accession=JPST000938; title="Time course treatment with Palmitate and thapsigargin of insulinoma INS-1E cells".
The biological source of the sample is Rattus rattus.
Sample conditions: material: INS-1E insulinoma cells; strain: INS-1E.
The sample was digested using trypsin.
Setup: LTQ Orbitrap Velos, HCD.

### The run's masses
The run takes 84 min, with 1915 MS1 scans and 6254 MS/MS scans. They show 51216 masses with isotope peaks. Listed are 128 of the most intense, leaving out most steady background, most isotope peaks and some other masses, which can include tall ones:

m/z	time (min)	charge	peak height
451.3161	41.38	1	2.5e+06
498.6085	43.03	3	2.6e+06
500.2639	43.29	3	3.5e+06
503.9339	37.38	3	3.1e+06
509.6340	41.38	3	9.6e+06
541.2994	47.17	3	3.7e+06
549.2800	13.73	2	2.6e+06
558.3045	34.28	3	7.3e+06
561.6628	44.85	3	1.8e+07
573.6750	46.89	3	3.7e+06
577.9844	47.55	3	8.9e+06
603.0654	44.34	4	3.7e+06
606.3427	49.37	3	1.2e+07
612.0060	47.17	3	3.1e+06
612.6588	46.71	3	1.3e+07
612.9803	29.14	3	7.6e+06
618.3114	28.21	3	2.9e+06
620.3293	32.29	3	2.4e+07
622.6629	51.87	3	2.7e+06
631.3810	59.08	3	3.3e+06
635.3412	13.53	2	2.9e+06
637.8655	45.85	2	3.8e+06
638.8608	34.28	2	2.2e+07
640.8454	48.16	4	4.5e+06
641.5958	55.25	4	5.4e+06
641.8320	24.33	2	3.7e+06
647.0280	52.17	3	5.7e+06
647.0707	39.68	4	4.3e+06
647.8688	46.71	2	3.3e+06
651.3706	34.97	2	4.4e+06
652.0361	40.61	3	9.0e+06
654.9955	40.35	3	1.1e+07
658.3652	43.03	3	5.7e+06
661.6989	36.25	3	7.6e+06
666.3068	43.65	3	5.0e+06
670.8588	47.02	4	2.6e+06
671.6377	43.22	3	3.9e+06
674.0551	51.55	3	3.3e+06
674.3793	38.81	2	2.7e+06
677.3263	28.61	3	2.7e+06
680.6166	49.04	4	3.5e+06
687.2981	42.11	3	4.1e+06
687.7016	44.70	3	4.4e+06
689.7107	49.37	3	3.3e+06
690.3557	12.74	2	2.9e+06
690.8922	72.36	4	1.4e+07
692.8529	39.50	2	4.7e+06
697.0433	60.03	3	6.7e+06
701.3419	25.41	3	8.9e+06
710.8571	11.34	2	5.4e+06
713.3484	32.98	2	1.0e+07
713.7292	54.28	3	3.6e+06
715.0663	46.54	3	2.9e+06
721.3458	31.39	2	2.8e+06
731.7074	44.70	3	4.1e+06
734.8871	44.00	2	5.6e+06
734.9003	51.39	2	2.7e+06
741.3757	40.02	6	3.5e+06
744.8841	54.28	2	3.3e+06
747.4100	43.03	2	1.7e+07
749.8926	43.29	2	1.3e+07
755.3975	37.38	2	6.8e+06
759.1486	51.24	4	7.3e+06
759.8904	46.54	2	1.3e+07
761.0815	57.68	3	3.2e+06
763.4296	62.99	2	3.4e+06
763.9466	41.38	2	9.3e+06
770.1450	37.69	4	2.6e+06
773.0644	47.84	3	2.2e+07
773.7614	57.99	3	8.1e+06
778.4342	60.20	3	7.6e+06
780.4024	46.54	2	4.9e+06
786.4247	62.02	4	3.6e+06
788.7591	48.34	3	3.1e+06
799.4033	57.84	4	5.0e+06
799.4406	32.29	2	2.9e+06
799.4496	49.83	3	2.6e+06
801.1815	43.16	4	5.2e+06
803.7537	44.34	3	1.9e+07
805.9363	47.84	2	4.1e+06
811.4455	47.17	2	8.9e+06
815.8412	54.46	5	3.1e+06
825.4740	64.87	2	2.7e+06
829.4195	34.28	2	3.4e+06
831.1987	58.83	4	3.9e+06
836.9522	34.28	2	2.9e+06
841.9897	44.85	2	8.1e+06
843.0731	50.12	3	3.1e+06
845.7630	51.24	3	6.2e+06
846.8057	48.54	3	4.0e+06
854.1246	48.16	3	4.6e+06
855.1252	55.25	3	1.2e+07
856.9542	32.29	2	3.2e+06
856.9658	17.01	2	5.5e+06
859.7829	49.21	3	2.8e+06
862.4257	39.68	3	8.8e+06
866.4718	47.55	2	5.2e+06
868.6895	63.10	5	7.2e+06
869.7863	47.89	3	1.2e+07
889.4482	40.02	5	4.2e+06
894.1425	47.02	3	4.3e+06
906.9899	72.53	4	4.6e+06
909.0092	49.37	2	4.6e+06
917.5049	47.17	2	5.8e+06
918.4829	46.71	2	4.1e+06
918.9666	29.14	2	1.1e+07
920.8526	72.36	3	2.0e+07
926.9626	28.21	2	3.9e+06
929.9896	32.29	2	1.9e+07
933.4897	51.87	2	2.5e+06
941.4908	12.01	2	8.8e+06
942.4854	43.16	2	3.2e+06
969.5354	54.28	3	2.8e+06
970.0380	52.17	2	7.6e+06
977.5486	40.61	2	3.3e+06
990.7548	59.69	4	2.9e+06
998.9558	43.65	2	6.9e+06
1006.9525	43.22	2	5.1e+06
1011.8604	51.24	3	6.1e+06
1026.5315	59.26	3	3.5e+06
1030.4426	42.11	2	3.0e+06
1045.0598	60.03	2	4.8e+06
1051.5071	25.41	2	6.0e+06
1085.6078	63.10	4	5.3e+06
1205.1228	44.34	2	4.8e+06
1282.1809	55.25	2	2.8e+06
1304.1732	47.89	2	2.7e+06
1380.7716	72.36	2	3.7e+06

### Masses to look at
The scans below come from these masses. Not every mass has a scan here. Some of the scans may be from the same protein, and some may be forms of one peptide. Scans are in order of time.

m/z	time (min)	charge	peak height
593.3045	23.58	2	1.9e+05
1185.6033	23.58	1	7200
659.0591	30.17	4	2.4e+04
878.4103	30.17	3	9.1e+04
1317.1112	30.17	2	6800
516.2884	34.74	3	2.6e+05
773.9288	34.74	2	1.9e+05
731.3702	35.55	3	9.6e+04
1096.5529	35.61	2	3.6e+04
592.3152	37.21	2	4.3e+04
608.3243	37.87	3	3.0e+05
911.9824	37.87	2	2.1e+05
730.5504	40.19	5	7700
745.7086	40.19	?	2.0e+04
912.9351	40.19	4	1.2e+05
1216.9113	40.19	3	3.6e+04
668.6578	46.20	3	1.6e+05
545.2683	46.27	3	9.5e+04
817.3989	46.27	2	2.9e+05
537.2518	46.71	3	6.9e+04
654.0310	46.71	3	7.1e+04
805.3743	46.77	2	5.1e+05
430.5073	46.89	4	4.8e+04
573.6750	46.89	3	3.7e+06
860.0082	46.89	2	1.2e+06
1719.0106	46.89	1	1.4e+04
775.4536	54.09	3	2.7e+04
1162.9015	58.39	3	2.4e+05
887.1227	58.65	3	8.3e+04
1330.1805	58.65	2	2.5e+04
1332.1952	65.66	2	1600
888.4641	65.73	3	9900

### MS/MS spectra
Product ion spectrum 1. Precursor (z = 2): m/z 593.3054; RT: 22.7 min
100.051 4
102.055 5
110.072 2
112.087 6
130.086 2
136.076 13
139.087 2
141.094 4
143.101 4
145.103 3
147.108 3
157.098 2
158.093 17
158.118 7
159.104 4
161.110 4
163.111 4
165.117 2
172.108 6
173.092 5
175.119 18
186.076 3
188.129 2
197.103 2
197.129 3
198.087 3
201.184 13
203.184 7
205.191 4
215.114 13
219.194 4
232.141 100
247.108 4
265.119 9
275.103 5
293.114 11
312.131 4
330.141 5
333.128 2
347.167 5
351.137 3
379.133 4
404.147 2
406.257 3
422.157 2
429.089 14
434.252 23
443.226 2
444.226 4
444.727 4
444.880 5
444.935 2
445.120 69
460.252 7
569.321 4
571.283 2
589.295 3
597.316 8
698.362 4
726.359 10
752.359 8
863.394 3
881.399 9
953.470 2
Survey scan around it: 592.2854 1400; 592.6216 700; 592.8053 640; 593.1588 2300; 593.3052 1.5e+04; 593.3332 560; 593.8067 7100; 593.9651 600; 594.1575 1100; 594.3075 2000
First choice: [iTRAQ8plex]-EYEIDGR (very high)
Protein: Disks large homolog 4 (Dlg4, P31016, Rattus norvegicus)
Matched peaks: immonium E 102.055 | immonium R-NH3 112.087 | immonium Y 136.076 | y1-NH3 158.093 | y1 175.119 | y2-NH3 215.114 | y2 232.141 | int. YE-CO 265.119 | int. YE-H2O 275.103 | int. YE 293.114 | y3-NH3 330.141 | y3 347.167 | a1 406.257 | b1 434.252 | y4-NH3 443.226 | y4 460.252 | a2 569.321 | y5-H2O 571.283 | y5 589.295 | b2 597.316 | a3 698.362 | b3 726.359 | y6 752.359

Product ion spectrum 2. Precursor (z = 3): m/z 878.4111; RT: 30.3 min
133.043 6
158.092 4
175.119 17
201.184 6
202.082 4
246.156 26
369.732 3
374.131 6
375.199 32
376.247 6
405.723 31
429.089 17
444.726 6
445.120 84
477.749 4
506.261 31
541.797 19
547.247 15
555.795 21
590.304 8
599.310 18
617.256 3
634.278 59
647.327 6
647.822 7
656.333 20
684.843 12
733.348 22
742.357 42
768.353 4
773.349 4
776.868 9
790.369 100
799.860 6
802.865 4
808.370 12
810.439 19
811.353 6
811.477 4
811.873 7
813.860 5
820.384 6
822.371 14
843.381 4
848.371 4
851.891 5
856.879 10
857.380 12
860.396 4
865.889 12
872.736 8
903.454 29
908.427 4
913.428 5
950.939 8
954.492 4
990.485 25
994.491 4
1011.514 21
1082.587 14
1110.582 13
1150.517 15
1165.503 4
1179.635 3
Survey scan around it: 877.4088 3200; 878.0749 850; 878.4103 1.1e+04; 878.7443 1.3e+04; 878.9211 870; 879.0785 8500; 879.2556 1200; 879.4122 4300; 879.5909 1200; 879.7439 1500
First choice: [iTRAQ8plex]-ARYDSGGVSNGDC[Carbamidomethyl]SLGVSGDEAR (very high)
Protein: Phosphoinositide phospholipase C (Plcl2, F1M324, Rattus norvegicus)
Matched peaks: immonium C(cam) 133.043 | y1-NH3 158.092 | y1 175.119 | int. SN 202.082 | y2 246.156 | int. SNGD 374.131 | y3 375.199 | b1 376.247 | b4^2+ 405.723 | b6^2+ 477.749 | b7^2+ 506.261 | y5 547.247 | b8^2+ 555.795 | b9-H2O^2+ 590.304 | b9^2+ 599.310 | y6-NH3 617.256 | y6 634.278 | b10-H2O^2+ 647.327 | b10-NH3^2+ 647.822 | b10^2+ 656.333 | b11^2+ 684.843 | y7 733.348 | b12^2+ 742.357 | y8-NH3 773.349 | y8 790.369 | b4 810.439 | b13-NH3^2+ 813.860 | b13^2+ 822.371 | b14-H2O^2+ 856.879 | b14-NH3^2+ 857.380 | b14^2+ 865.889 | p-NH3^3+ 872.736 | y9 903.454 | b15-H2O^2+ 913.428 | b16^2+ 950.939 | b6 954.492 | y10 990.485 | b7-NH3 994.491 | b7 1011.514 | a8 1082.587 | b8 1110.582 | y11 1150.517

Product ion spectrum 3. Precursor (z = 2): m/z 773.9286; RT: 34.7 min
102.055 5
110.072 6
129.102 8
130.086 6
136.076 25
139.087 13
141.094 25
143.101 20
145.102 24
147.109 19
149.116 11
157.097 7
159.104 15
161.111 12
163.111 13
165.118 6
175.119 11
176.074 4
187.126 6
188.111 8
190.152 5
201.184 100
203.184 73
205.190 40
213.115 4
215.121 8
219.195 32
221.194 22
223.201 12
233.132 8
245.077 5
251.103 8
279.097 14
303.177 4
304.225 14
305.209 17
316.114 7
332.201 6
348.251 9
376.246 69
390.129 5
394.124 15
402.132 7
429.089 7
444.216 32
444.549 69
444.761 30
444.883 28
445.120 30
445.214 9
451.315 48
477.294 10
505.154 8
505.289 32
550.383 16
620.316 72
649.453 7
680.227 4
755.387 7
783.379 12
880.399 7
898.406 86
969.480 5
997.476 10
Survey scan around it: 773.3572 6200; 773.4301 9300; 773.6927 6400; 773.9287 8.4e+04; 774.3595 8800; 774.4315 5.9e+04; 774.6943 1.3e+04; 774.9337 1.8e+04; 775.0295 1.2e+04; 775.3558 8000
First choice: [iTRAQ8plex]-AEDYDVVK[iTRAQ8plex] (very high)
Protein: Rho-associated protein kinase 2 (Rock2, Q62868, Rattus norvegicus)
Matched peaks: immonium E 102.055 | immonium Y 136.076 | cleaved tag 305.209 | a1 348.251 | b1 376.246 | int. DYD 394.124 | y1 451.315 | a2 477.294 | b2 505.289 | y2 550.383 | b3 620.316 | y3 649.453 | a4 755.387 | b4 783.379 | b5-H2O 880.399 | b5 898.406 | a6 969.480 | b6 997.476

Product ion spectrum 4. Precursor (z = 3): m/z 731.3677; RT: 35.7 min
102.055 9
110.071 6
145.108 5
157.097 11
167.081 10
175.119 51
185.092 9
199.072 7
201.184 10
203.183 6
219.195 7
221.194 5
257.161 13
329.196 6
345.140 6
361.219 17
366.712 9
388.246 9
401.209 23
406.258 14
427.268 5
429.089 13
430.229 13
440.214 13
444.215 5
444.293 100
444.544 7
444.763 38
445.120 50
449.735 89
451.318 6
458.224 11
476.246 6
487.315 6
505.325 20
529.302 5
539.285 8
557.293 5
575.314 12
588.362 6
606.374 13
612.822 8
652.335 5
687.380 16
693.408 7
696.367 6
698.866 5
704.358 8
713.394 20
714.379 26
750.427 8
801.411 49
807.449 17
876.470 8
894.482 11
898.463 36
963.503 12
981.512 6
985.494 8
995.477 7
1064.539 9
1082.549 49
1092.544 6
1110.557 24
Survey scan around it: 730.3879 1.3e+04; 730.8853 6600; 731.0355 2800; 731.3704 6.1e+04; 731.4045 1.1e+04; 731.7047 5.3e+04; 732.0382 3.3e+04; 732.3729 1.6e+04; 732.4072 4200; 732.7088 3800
First choice: [iTRAQ8plex]-TVTSGGSSEPSPPEVDVSR (very high)
Protein: F-box protein 38 (Fbxo38, D3ZIK8, Rattus norvegicus)
Matched peaks: immonium E 102.055 | int. PS-CO 157.097 | int. PS-H2O 167.081 | y1 175.119 | int. PS 185.092 | y3 361.219 | y7^2+ 401.209 | b1 406.258 | y8^2+ 449.735 | y4 476.246 | b2-H2O 487.315 | b2 505.325 | y5 575.314 | b3-H2O 588.362 | b3 606.374 | b4 693.408 | y6 704.358 | b5 750.427 | y7 801.411 | b6 807.449 | b7-H2O 876.470 | b7 894.482 | y8 898.463 | b8-H2O 963.503 | b8 981.512 | y9 985.494 | y10-H2O 1064.539 | y10 1082.549 | b9-H2O 1092.544 | b9 1110.557

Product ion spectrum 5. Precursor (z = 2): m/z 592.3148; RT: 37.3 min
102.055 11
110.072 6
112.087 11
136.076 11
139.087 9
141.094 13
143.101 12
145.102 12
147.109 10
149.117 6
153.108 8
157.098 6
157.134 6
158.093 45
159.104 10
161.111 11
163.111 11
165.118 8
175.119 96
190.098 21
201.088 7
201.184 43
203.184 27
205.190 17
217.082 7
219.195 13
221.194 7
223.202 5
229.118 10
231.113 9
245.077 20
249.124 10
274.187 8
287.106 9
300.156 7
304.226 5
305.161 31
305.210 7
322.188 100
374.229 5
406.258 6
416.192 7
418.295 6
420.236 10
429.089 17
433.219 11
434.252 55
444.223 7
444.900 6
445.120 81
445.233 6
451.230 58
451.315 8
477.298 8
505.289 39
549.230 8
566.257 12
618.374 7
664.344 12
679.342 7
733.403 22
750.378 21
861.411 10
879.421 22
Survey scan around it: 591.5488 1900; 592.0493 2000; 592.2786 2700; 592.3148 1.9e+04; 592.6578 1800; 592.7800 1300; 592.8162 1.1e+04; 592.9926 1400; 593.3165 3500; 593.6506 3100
First choice: [iTRAQ8plex]-EAIDEFR (very high)
Protein: Probable phospholipid-transporting ATPase IIB (Atp9b, D4ABB8, Rattus norvegicus)
Matched peaks: immonium E 102.055 | immonium R-NH3 112.087 | y1-NH3 158.093 | y1 175.119 | int. DE-CO 217.082 | int. ID 229.118 | int. DE 245.077 | int. AID 300.156 | y2-NH3 305.161 | cleaved tag 305.210 | y2 322.188 | a1 406.258 | y3-H2O 433.219 | b1 434.252 | y3 451.230 | a2 477.298 | b2 505.289 | y4-NH3 549.230 | y4 566.257 | b3 618.374 | y5 679.342 | b4 733.403 | y6 750.378

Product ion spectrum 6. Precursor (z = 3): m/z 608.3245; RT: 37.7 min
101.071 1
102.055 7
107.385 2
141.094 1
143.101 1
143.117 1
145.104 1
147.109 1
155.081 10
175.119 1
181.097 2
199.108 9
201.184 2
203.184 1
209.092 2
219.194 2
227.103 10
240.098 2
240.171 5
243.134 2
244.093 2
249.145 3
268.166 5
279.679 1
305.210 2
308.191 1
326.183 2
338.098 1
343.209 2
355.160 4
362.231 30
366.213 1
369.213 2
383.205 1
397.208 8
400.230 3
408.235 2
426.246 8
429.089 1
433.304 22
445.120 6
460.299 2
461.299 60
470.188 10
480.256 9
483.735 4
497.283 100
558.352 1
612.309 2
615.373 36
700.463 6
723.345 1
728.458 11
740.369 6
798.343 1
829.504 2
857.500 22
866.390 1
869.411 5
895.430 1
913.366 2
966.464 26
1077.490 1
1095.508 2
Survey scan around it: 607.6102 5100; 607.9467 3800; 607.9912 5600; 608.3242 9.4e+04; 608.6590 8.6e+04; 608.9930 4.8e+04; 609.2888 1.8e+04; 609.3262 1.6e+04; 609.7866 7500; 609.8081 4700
First choice: [iTRAQ8plex]-GVPGIEPEQDPGPRA (very high)
Protein: Biogenesis of lysosome-related organelles complex 1 subunit 3 (Bloc1s3, D4A3V6, Rattus norvegicus)
Matched peaks: immonium Q 101.071 | immonium E 102.055 | int. PG 155.081 | int. EP-CO 199.108 | int. EP-H2O 209.092 | int. EP 227.103 | int. IE 243.134 | int. QD 244.093 | y5^2+ 249.145 | int. PGI 268.166 | cleaved tag 305.210 | y3-NH3 326.183 | y3 343.209 | int. PEQ 355.160 | b1 362.231 | y4-NH3 383.205 | int. PGIE 397.208 | y4 400.230 | int. PGPR 408.235 | a2 433.304 | b2 461.299 | int. PEQD 470.188 | y5-NH3 480.256 | y9^2+ 483.735 | y5 497.283 | b3 558.352 | y6 612.309 | b4 615.373 | a5 700.463 | y7-NH3 723.345 | b5 728.458 | y7 740.369 | a6 829.504 | b6 857.500 | y8 869.411 | y9 966.464 | y10-H2O 1077.490 | y10 1095.508

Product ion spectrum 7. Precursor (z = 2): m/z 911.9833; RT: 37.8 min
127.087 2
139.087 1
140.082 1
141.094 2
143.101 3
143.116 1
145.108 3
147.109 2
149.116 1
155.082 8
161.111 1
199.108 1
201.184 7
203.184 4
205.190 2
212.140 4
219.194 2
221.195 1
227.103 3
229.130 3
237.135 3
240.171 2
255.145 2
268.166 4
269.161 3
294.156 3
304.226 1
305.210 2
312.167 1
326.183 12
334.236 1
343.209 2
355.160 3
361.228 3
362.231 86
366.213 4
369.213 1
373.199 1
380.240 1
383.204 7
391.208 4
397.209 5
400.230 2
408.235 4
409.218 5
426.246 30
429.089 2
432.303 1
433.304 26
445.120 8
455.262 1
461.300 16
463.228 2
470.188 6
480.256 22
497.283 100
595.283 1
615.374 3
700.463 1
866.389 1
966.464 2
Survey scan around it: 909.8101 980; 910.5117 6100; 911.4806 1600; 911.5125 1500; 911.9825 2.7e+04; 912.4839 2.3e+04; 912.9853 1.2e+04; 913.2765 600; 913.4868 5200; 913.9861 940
The same neutral mass as scan 6, in a different charge state and at about the same time. Recurring here: scan 6's b1, b2, b4, y3, y4, y5 and y9.
First choice: [iTRAQ8plex]-GVPGIEPEQDPGPRA (very high)
Protein: Biogenesis of lysosome-related organelles complex 1 subunit 3 (Bloc1s3, D4A3V6, Rattus norvegicus)
Matched peaks: int. PG-CO 127.087 | int. PG 155.082 | int. EP-CO 199.108 | int. EP 227.103 | y2-NH3 229.130 | int. PGI 268.166 | cleaved tag 305.210 | y3-NH3 326.183 | a1 334.236 | y3 343.209 | int. PEQ 355.160 | b1 362.231 | y4-NH3 383.204 | int. PGIE 397.209 | y4 400.230 | int. PGPR 408.235 | a2 433.304 | b2 461.300 | int. PEQD 470.188 | y5-NH3 480.256 | y5 497.283 | y6-NH3 595.283 | b4 615.374 | y9 966.464

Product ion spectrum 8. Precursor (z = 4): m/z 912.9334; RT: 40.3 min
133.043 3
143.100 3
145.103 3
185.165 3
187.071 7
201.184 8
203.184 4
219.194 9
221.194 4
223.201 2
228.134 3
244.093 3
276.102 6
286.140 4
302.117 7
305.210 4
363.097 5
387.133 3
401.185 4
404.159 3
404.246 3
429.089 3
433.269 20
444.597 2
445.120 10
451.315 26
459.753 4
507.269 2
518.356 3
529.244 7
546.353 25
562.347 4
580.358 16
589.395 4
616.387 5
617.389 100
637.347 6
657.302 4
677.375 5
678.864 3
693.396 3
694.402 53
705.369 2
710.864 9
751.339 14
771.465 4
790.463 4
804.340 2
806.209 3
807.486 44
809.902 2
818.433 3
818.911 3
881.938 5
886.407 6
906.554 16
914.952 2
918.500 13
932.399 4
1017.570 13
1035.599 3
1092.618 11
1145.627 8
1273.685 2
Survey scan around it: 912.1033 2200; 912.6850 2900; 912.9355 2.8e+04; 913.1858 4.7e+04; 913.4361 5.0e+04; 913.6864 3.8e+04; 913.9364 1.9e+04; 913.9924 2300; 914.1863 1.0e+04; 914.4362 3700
First choice: [iTRAQ8plex]-QLAPGM[Oxidation]VQQM[Oxidation]QSVC[Carbamidomethyl]SDC[Carbamidomethyl]NGEGEVINEK[iTRAQ8plex] (very high)
Protein: DnaJ homolog subfamily A member 2 (Dnaja2, O35824, Rattus norvegicus)
Matched peaks: immonium C(cam) 133.043 | int. GE 187.071 | int. VQ 228.134 | int. NE 244.093 | int. QM[Oxidation] 276.102 | int. GEV 286.140 | int. PGM[Oxidation] 302.117 | cleaved tag 305.210 | int. C[Carbamidomethyl]SD 363.097 | int. PGM[Oxidation]V 401.185 | int. QQM[Oxidation] 404.159 | y4^2+ 404.246 | b1 433.269 | y1 451.315 | a2 518.356 | int. PGM[Oxidation]VQ 529.244 | b2 546.353 | y2-H2O 562.347 | y2 580.358 | a3 589.395 | b3 617.389 | int. PGM[Oxidation]VQQ 657.302 | y3-NH3 677.375 | y3 694.402 | b5 771.465 | y4-NH3 790.463 | y4 807.486 | y5 906.554 | b6 918.500 | b7 1017.570 | y6 1035.599 | y7 1092.618 | b8 1145.627 | b9 1273.685

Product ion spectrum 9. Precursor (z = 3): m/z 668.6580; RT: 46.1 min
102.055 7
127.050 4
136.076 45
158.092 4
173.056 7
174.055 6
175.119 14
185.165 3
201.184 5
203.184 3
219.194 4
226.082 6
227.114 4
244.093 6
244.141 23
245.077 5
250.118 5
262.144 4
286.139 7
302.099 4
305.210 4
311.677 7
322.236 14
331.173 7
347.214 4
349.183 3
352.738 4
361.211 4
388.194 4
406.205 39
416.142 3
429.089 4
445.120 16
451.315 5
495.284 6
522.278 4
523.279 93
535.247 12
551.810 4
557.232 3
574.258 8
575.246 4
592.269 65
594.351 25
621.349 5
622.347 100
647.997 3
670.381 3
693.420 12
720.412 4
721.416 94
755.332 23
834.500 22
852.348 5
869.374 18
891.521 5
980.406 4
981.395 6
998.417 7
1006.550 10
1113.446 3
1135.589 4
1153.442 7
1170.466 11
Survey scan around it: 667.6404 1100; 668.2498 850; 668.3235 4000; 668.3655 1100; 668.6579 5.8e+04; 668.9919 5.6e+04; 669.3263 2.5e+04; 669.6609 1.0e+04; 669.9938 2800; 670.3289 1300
First choice: unassigned

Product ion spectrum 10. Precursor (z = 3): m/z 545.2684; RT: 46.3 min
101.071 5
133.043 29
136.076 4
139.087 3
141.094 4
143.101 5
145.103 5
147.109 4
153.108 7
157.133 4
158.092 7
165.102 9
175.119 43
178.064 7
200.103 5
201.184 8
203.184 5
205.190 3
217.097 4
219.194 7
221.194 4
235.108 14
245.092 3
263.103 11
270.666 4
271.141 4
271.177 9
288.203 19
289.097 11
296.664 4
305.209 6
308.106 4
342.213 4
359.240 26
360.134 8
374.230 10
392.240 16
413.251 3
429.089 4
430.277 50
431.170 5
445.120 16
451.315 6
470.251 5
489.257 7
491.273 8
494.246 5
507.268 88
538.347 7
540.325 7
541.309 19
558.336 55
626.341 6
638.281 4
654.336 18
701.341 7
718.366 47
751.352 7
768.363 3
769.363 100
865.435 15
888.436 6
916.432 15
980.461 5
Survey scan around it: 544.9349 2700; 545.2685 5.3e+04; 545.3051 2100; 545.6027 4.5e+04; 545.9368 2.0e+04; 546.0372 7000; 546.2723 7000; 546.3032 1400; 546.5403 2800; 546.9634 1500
First choice: [iTRAQ8plex]-SDFDFC[Carbamidomethyl]QAAIR (very high)
Protein: Threonine synthase-like 1 (Thnsl1, E9PTK4, Rattus norvegicus)
Matched peaks: immonium Q 101.071 | immonium C(cam) 133.043 | y1-NH3 158.092 | y1 175.119 | int. QA 200.103 | int. DF-CO 235.108 | int. DF 263.103 | int. QAA 271.141 | y2-NH3 271.177 | y2 288.203 | int. C[Carbamidomethyl]Q 289.097 | cleaved tag 305.209 | int. FC[Carbamidomethyl] 308.106 | y3-NH3 342.213 | y3 359.240 | int. C[Carbamidomethyl]QA 360.134 | b1 392.240 | y4-NH3 413.251 | y4 430.277 | int. C[Carbamidomethyl]QAA 431.170 | b2-H2O 489.257 | b2 507.268 | y5-NH3 541.309 | y5 558.336 | a3 626.341 | b3 654.336 | y6-NH3 701.341 | y6 718.366 | b4-H2O 751.352 | b4 769.363 | y7 865.435 | a5 888.436 | b5 916.432 | y8 980.461

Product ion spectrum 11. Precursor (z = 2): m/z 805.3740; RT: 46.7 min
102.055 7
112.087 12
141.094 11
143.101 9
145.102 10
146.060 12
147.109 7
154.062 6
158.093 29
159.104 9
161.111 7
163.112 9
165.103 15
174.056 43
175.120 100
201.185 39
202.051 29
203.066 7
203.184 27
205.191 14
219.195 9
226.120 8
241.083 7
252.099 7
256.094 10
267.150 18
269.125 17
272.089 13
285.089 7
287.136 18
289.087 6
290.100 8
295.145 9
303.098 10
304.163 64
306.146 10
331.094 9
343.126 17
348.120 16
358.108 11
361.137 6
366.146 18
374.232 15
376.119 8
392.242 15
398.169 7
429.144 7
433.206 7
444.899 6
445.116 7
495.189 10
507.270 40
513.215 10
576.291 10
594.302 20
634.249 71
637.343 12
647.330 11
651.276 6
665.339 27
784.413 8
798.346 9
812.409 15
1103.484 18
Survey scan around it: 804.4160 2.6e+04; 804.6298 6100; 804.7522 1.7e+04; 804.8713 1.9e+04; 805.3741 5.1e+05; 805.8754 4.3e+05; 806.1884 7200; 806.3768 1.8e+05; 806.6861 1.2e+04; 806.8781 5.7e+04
First choice: [iTRAQ8plex]-SDSAFFW[Dioxidation]EER (high)
Protein: Rho-associated protein kinase 2 (Rock2, Q62868, Rattus norvegicus) (or a close relative)
Matched peaks: immonium E 102.055 | immonium R-NH3 112.087 | y1-NH3 158.093 | y1 175.120 | int. DS 203.066 | int. FF-CO 267.150 | y2-NH3 287.136 | int. FF 295.145 | y2 304.163 | int. SAF 306.146 | int. W[Dioxidation]E 348.120 | int. FW[Dioxidation] 366.146 | b1 392.242 | y3 433.206 | int. FW[Dioxidation]E 495.189 | b2 507.270 | int. FFW[Dioxidation] 513.215 | b3-H2O 576.291 | b3 594.302 | y4-NH3 634.249 | a4 637.343 | b4-H2O 647.330 | y4 651.276 | b4 665.339 | a5 784.413 | y5 798.346 | b5 812.409 | y8 1103.484

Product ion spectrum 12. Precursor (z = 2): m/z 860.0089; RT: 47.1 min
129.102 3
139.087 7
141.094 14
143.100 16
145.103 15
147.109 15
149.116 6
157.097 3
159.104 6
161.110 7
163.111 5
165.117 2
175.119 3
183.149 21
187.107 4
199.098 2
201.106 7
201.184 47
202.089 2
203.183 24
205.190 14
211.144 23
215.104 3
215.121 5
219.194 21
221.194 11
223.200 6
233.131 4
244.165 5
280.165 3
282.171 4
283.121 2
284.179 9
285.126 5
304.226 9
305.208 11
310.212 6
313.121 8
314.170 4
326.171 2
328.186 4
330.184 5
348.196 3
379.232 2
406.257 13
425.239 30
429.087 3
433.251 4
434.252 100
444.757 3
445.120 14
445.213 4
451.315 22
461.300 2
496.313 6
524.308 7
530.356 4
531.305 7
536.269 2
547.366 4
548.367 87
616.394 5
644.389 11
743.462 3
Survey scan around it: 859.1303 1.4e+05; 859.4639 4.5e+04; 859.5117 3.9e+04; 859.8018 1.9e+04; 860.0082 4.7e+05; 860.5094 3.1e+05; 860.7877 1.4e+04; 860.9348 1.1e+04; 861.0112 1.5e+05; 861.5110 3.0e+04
First choice: [iTRAQ8plex]-EPLVDVVDPK[iTRAQ8plex] (very high)
Protein: Protein arginine N-methyltransferase 1 (Prmt1, Q63009, Rattus norvegicus)
Matched peaks: cleaved tag 305.208 | int. PLV 310.212 | int. VDV 314.170 | int. LVD 328.186 | a1 406.257 | int. PLVD 425.239 | b1 434.252 | y1 451.315 | int. PLVDV 524.308 | y2-H2O 530.356 | b2 531.305 | y2 548.367 | a3 616.394 | b3 644.389 | b4 743.462

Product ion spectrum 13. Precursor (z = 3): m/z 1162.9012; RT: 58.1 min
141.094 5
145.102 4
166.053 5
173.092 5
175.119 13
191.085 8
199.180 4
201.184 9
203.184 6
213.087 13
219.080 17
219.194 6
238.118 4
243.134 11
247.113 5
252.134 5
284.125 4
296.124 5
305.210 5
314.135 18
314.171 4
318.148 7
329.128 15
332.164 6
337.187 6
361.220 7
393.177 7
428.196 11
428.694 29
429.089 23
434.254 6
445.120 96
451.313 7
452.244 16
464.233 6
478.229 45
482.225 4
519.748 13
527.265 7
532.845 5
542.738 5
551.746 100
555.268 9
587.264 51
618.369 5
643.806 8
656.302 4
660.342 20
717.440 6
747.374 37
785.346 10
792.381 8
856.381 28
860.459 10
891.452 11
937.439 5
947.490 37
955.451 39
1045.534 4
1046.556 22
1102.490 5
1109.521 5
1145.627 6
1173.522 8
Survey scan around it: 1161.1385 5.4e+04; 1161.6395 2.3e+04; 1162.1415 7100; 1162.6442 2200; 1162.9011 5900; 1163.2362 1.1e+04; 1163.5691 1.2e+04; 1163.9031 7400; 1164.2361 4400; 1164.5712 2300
First choice: [iTRAQ8plex]-M[Dioxidation]GMEAVM[Oxidation]ALLEATPDTPAC[Carbamidomethyl]VVSLSGNQSVR (very low) / [iTRAQ8plex]-MGM[Dioxidation]EAVM[Oxidation]ALLEATPDTPAC[Carbamidomethyl]VVSLSGNQSVR (very low)
Protein: ATP-dependent 6-phosphofructokinase, liver type (Pfkl, P30835, Rattus norvegicus), if the peptide is right
Matched peaks, taking the likeliest candidate: y1 175.119 | int. TPD-H2O 296.124 | cleaved tag 305.210 | int. TPD 314.135 | int. LEA 314.171 | int. AVM[Oxidation] 318.148 | int. PAC[Carbamidomethyl] 329.128 | int. M[Oxidation]AL 332.164 | y3 361.220 | int. PAC[Carbamidomethyl]V 428.196 | int. PDTPA 482.225 | int. PAC[Carbamidomethyl]VV 527.265 | b3 656.302 | y6 660.342 | y7 747.374 | b4 785.346 | b5 856.381 | y8 860.459 | b6-H2O 937.439 | y9 947.490 | b6 955.451 | y10 1046.556 | b7 1102.490 | b8-CH4SO 1109.521 | y11 1145.627 | b8 1173.522

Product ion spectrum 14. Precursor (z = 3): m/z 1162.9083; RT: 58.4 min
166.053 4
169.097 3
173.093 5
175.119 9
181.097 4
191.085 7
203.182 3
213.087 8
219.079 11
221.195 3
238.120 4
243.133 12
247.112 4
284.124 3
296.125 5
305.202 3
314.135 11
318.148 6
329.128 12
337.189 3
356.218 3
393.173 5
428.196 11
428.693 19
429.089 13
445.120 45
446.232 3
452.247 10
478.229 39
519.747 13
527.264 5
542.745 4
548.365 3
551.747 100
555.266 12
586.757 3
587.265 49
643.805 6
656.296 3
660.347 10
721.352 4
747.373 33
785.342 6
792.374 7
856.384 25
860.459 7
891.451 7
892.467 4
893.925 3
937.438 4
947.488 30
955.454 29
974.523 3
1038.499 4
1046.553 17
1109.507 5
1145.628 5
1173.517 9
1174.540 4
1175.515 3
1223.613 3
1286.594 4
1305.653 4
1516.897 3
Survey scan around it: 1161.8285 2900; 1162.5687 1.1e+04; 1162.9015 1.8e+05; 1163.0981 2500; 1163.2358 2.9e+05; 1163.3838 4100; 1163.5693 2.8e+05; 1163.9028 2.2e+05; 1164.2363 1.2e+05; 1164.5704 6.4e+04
First choice: [iTRAQ8plex]-M[Dioxidation]GMEAVM[Oxidation]ALLEATPDTPAC[Carbamidomethyl]VVSLSGNQSVR (low) / [iTRAQ8plex]-MGM[Dioxidation]EAVM[Oxidation]ALLEATPDTPAC[Carbamidomethyl]VVSLSGNQSVR (very low)
Protein: ATP-dependent 6-phosphofructokinase, liver type (Pfkl, P30835, Rattus norvegicus)
Matched peaks, taking the likeliest candidate: y1 175.119 | int. TPD-H2O 296.125 | int. TPD 314.135 | int. AVM[Oxidation] 318.148 | int. PAC[Carbamidomethyl] 329.128 | int. LLE 356.218 | int. PAC[Carbamidomethyl]V 428.196 | int. PAC[Carbamidomethyl]VV 527.264 | b3 656.296 | y6 660.347 | y7 747.373 | b4 785.342 | b5 856.384 | y8 860.459 | y17^2+ 893.925 | b6-H2O 937.438 | y9 947.488 | b6 955.454 | b7-CH4SO 1038.499 | y10 1046.553 | y11 1145.628 | b8 1173.517 | b8 isotope 1174.540 | b9 1286.594 | y12 1305.653

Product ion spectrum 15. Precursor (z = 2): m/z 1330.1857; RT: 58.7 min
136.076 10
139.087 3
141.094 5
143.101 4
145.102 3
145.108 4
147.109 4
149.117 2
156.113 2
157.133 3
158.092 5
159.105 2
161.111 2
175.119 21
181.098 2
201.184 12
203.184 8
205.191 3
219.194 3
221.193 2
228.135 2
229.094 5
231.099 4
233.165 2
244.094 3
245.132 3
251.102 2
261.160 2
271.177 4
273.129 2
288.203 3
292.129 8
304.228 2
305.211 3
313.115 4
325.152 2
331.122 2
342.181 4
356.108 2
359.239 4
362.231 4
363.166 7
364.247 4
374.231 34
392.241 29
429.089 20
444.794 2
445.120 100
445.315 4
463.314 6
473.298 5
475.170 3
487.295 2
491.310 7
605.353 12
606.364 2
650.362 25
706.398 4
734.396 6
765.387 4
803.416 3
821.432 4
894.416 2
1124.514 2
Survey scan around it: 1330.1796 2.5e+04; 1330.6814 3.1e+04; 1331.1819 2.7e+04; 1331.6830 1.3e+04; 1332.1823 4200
First choice: [iTRAQ8plex]-SVNESLNNLFITEEDYQALR (high)
Protein: Clathrin heavy chain 1 (Cltc, P11442, Rattus norvegicus)
Matched peaks: immonium Y 136.076 | y1-NH3 158.092 | y1 175.119 | y2-NH3 271.177 | y2 288.203 | cleaved tag 305.211 | int. NES-H2O 313.115 | int. NES 331.122 | int. LNN 342.181 | y3 359.239 | int. YQA 363.166 | a1 364.247 | b1 392.241 | a2 463.314 | b2-H2O 473.298 | int. TEED 475.170 | y4 487.295 | b2 491.310 | b3 605.353 | b3 isotope 606.364 | y5 650.362 | a4 706.398 | b4 734.396 | y6 765.387 | b5-H2O 803.416 | b5 821.432 | y7 894.416 | y9 1124.514

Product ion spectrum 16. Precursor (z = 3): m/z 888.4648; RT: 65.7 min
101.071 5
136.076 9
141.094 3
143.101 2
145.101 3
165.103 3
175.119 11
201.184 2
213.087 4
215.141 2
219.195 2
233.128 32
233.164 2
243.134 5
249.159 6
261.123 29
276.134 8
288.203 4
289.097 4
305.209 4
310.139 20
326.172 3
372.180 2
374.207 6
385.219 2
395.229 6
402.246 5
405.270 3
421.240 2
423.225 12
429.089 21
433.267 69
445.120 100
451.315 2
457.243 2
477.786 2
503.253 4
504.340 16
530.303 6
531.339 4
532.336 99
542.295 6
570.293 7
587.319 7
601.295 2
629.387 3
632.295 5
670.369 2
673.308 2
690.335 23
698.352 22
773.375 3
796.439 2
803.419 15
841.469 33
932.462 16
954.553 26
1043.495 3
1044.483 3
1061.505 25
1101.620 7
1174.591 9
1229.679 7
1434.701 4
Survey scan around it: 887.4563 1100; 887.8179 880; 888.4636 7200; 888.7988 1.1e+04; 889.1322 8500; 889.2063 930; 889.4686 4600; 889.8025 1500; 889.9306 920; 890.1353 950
First choice: [iTRAQ8plex]-QVPPDLFQPYIEEIC[Carbamidomethyl]QNLR (very high)
Protein: Beta-adrenergic receptor kinase 1 (Grk2, P26817, Rattus norvegicus)
Matched peaks: immonium Q 101.071 | immonium Y 136.076 | y1 175.119 | int. PD 213.087 | int. IE-CO 215.141 | int. PY-CO 233.128 | int. IE 243.134 | int. PY 261.123 | int. FQ 276.134 | y2 288.203 | int. C[Carbamidomethyl]Q 289.097 | cleaved tag 305.209 | int. PPD 310.139 | int. PDL 326.172 | int. IEE 372.180 | int. PYI 374.207 | y3-NH3 385.219 | y3 402.246 | a1 405.270 | int. PPDL 423.225 | b1 433.267 | int. PYIE 503.253 | a2 504.340 | y4 530.303 | b2 532.336 | int. PPDLF 570.293 | int. PDLFQ 601.295 | b3 629.387 | int. PYIEE 632.295 | y5-NH3 673.308 | y5 690.335 | int. PPDLFQ 698.352 | y12-NH3^2+ 773.375 | y6 803.419 | b5 841.469 | y7 932.462 | b6 954.553 | y8-H2O 1043.495 | y8-NH3 1044.483 | y8 1061.505 | b7 1101.620 | y9 1174.591 | b8 1229.679 | y11 1434.701

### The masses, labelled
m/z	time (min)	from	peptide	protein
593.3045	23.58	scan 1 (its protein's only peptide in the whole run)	[iTRAQ8plex]-EYEIDGR	Dlg4 (rests on one peptide)
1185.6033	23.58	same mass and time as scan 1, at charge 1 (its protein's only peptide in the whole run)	[iTRAQ8plex]-EYEIDGR	Dlg4 (rests on one peptide)
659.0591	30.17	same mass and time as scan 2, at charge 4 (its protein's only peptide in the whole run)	[iTRAQ8plex]-ARYDSGGVSNGDC[Carbamidomethyl]SLGVSGDEAR	Plcl2 (rests on one peptide)
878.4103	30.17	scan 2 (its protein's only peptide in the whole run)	[iTRAQ8plex]-ARYDSGGVSNGDC[Carbamidomethyl]SLGVSGDEAR	Plcl2 (rests on one peptide)
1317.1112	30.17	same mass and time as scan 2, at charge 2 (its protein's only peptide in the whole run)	[iTRAQ8plex]-ARYDSGGVSNGDC[Carbamidomethyl]SLGVSGDEAR	Plcl2 (rests on one peptide)
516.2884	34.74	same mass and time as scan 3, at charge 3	[iTRAQ8plex]-AEDYDVVK[iTRAQ8plex]	Rock2
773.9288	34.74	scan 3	[iTRAQ8plex]-AEDYDVVK[iTRAQ8plex]	Rock2
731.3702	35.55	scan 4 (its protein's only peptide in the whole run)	[iTRAQ8plex]-TVTSGGSSEPSPPEVDVSR	Fbxo38 (rests on one peptide)
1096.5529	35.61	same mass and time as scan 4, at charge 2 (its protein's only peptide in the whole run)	[iTRAQ8plex]-TVTSGGSSEPSPPEVDVSR	Fbxo38 (rests on one peptide)
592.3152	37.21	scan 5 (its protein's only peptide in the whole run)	[iTRAQ8plex]-EAIDEFR	Atp9b (rests on one peptide)
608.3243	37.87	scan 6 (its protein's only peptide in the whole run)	[iTRAQ8plex]-GVPGIEPEQDPGPRA	Bloc1s3 (rests on one peptide)
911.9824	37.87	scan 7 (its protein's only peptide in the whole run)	[iTRAQ8plex]-GVPGIEPEQDPGPRA	Bloc1s3 (rests on one peptide)
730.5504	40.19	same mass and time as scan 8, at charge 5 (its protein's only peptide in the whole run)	[iTRAQ8plex]-QLAPGM[Oxidation]VQQM[Oxidation]QSVC[Carbamidomethyl]SDC[Carbamidomethyl]NGEGEVINEK[iTRAQ8plex]	Dnaja2 (rests on one peptide)
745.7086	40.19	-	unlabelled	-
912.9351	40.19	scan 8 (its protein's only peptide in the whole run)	[iTRAQ8plex]-QLAPGM[Oxidation]VQQM[Oxidation]QSVC[Carbamidomethyl]SDC[Carbamidomethyl]NGEGEVINEK[iTRAQ8plex]	Dnaja2 (rests on one peptide)
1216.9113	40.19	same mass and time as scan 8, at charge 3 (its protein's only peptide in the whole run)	[iTRAQ8plex]-QLAPGM[Oxidation]VQQM[Oxidation]QSVC[Carbamidomethyl]SDC[Carbamidomethyl]NGEGEVINEK[iTRAQ8plex]	Dnaja2 (rests on one peptide)
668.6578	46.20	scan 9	unlabelled	-
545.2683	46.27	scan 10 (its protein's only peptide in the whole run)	[iTRAQ8plex]-SDFDFC[Carbamidomethyl]QAAIR	Thnsl1 (rests on one peptide)
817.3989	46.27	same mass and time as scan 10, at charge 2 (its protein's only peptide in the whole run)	[iTRAQ8plex]-SDFDFC[Carbamidomethyl]QAAIR	Thnsl1 (rests on one peptide)
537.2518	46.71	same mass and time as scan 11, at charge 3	[iTRAQ8plex]-SDSAFFW[Dioxidation]EER	Rock2 (or a close relative)
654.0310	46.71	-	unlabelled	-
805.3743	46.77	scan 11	[iTRAQ8plex]-SDSAFFW[Dioxidation]EER	Rock2 (or a close relative)
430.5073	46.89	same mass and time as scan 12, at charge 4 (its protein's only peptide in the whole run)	[iTRAQ8plex]-EPLVDVVDPK[iTRAQ8plex]	Prmt1 (rests on one peptide)
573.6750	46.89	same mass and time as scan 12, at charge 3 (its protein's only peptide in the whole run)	[iTRAQ8plex]-EPLVDVVDPK[iTRAQ8plex]	Prmt1 (rests on one peptide)
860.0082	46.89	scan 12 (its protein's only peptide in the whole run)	[iTRAQ8plex]-EPLVDVVDPK[iTRAQ8plex]	Prmt1 (rests on one peptide)
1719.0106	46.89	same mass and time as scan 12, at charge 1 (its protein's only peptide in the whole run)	[iTRAQ8plex]-EPLVDVVDPK[iTRAQ8plex]	Prmt1 (rests on one peptide)
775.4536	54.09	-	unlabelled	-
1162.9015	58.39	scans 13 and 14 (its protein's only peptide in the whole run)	[iTRAQ8plex]-M[Dioxidation]GMEAVM[Oxidation]ALLEATPDTPAC[Carbamidomethyl]VVSLSGNQSVR (site uncertain)	Pfkl (rests on one peptide)
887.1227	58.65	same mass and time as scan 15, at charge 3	[iTRAQ8plex]-SVNESLNNLFITEEDYQALR	Cltc
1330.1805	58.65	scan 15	[iTRAQ8plex]-SVNESLNNLFITEEDYQALR	Cltc
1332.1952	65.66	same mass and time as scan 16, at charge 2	[iTRAQ8plex]-QVPPDLFQPYIEEIC[Carbamidomethyl]QNLR	Grk2
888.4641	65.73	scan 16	[iTRAQ8plex]-QVPPDLFQPYIEEIC[Carbamidomethyl]QNLR	Grk2

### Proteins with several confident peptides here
- Scans 3 and 11: 2 peptides of Rho-associated protein kinase 2 (Rock2, Q62868, Rattus norvegicus). These scans cover residues 89-96 and 132-141 of its 1388 residues. 1 of the peptides could also come from a close relative.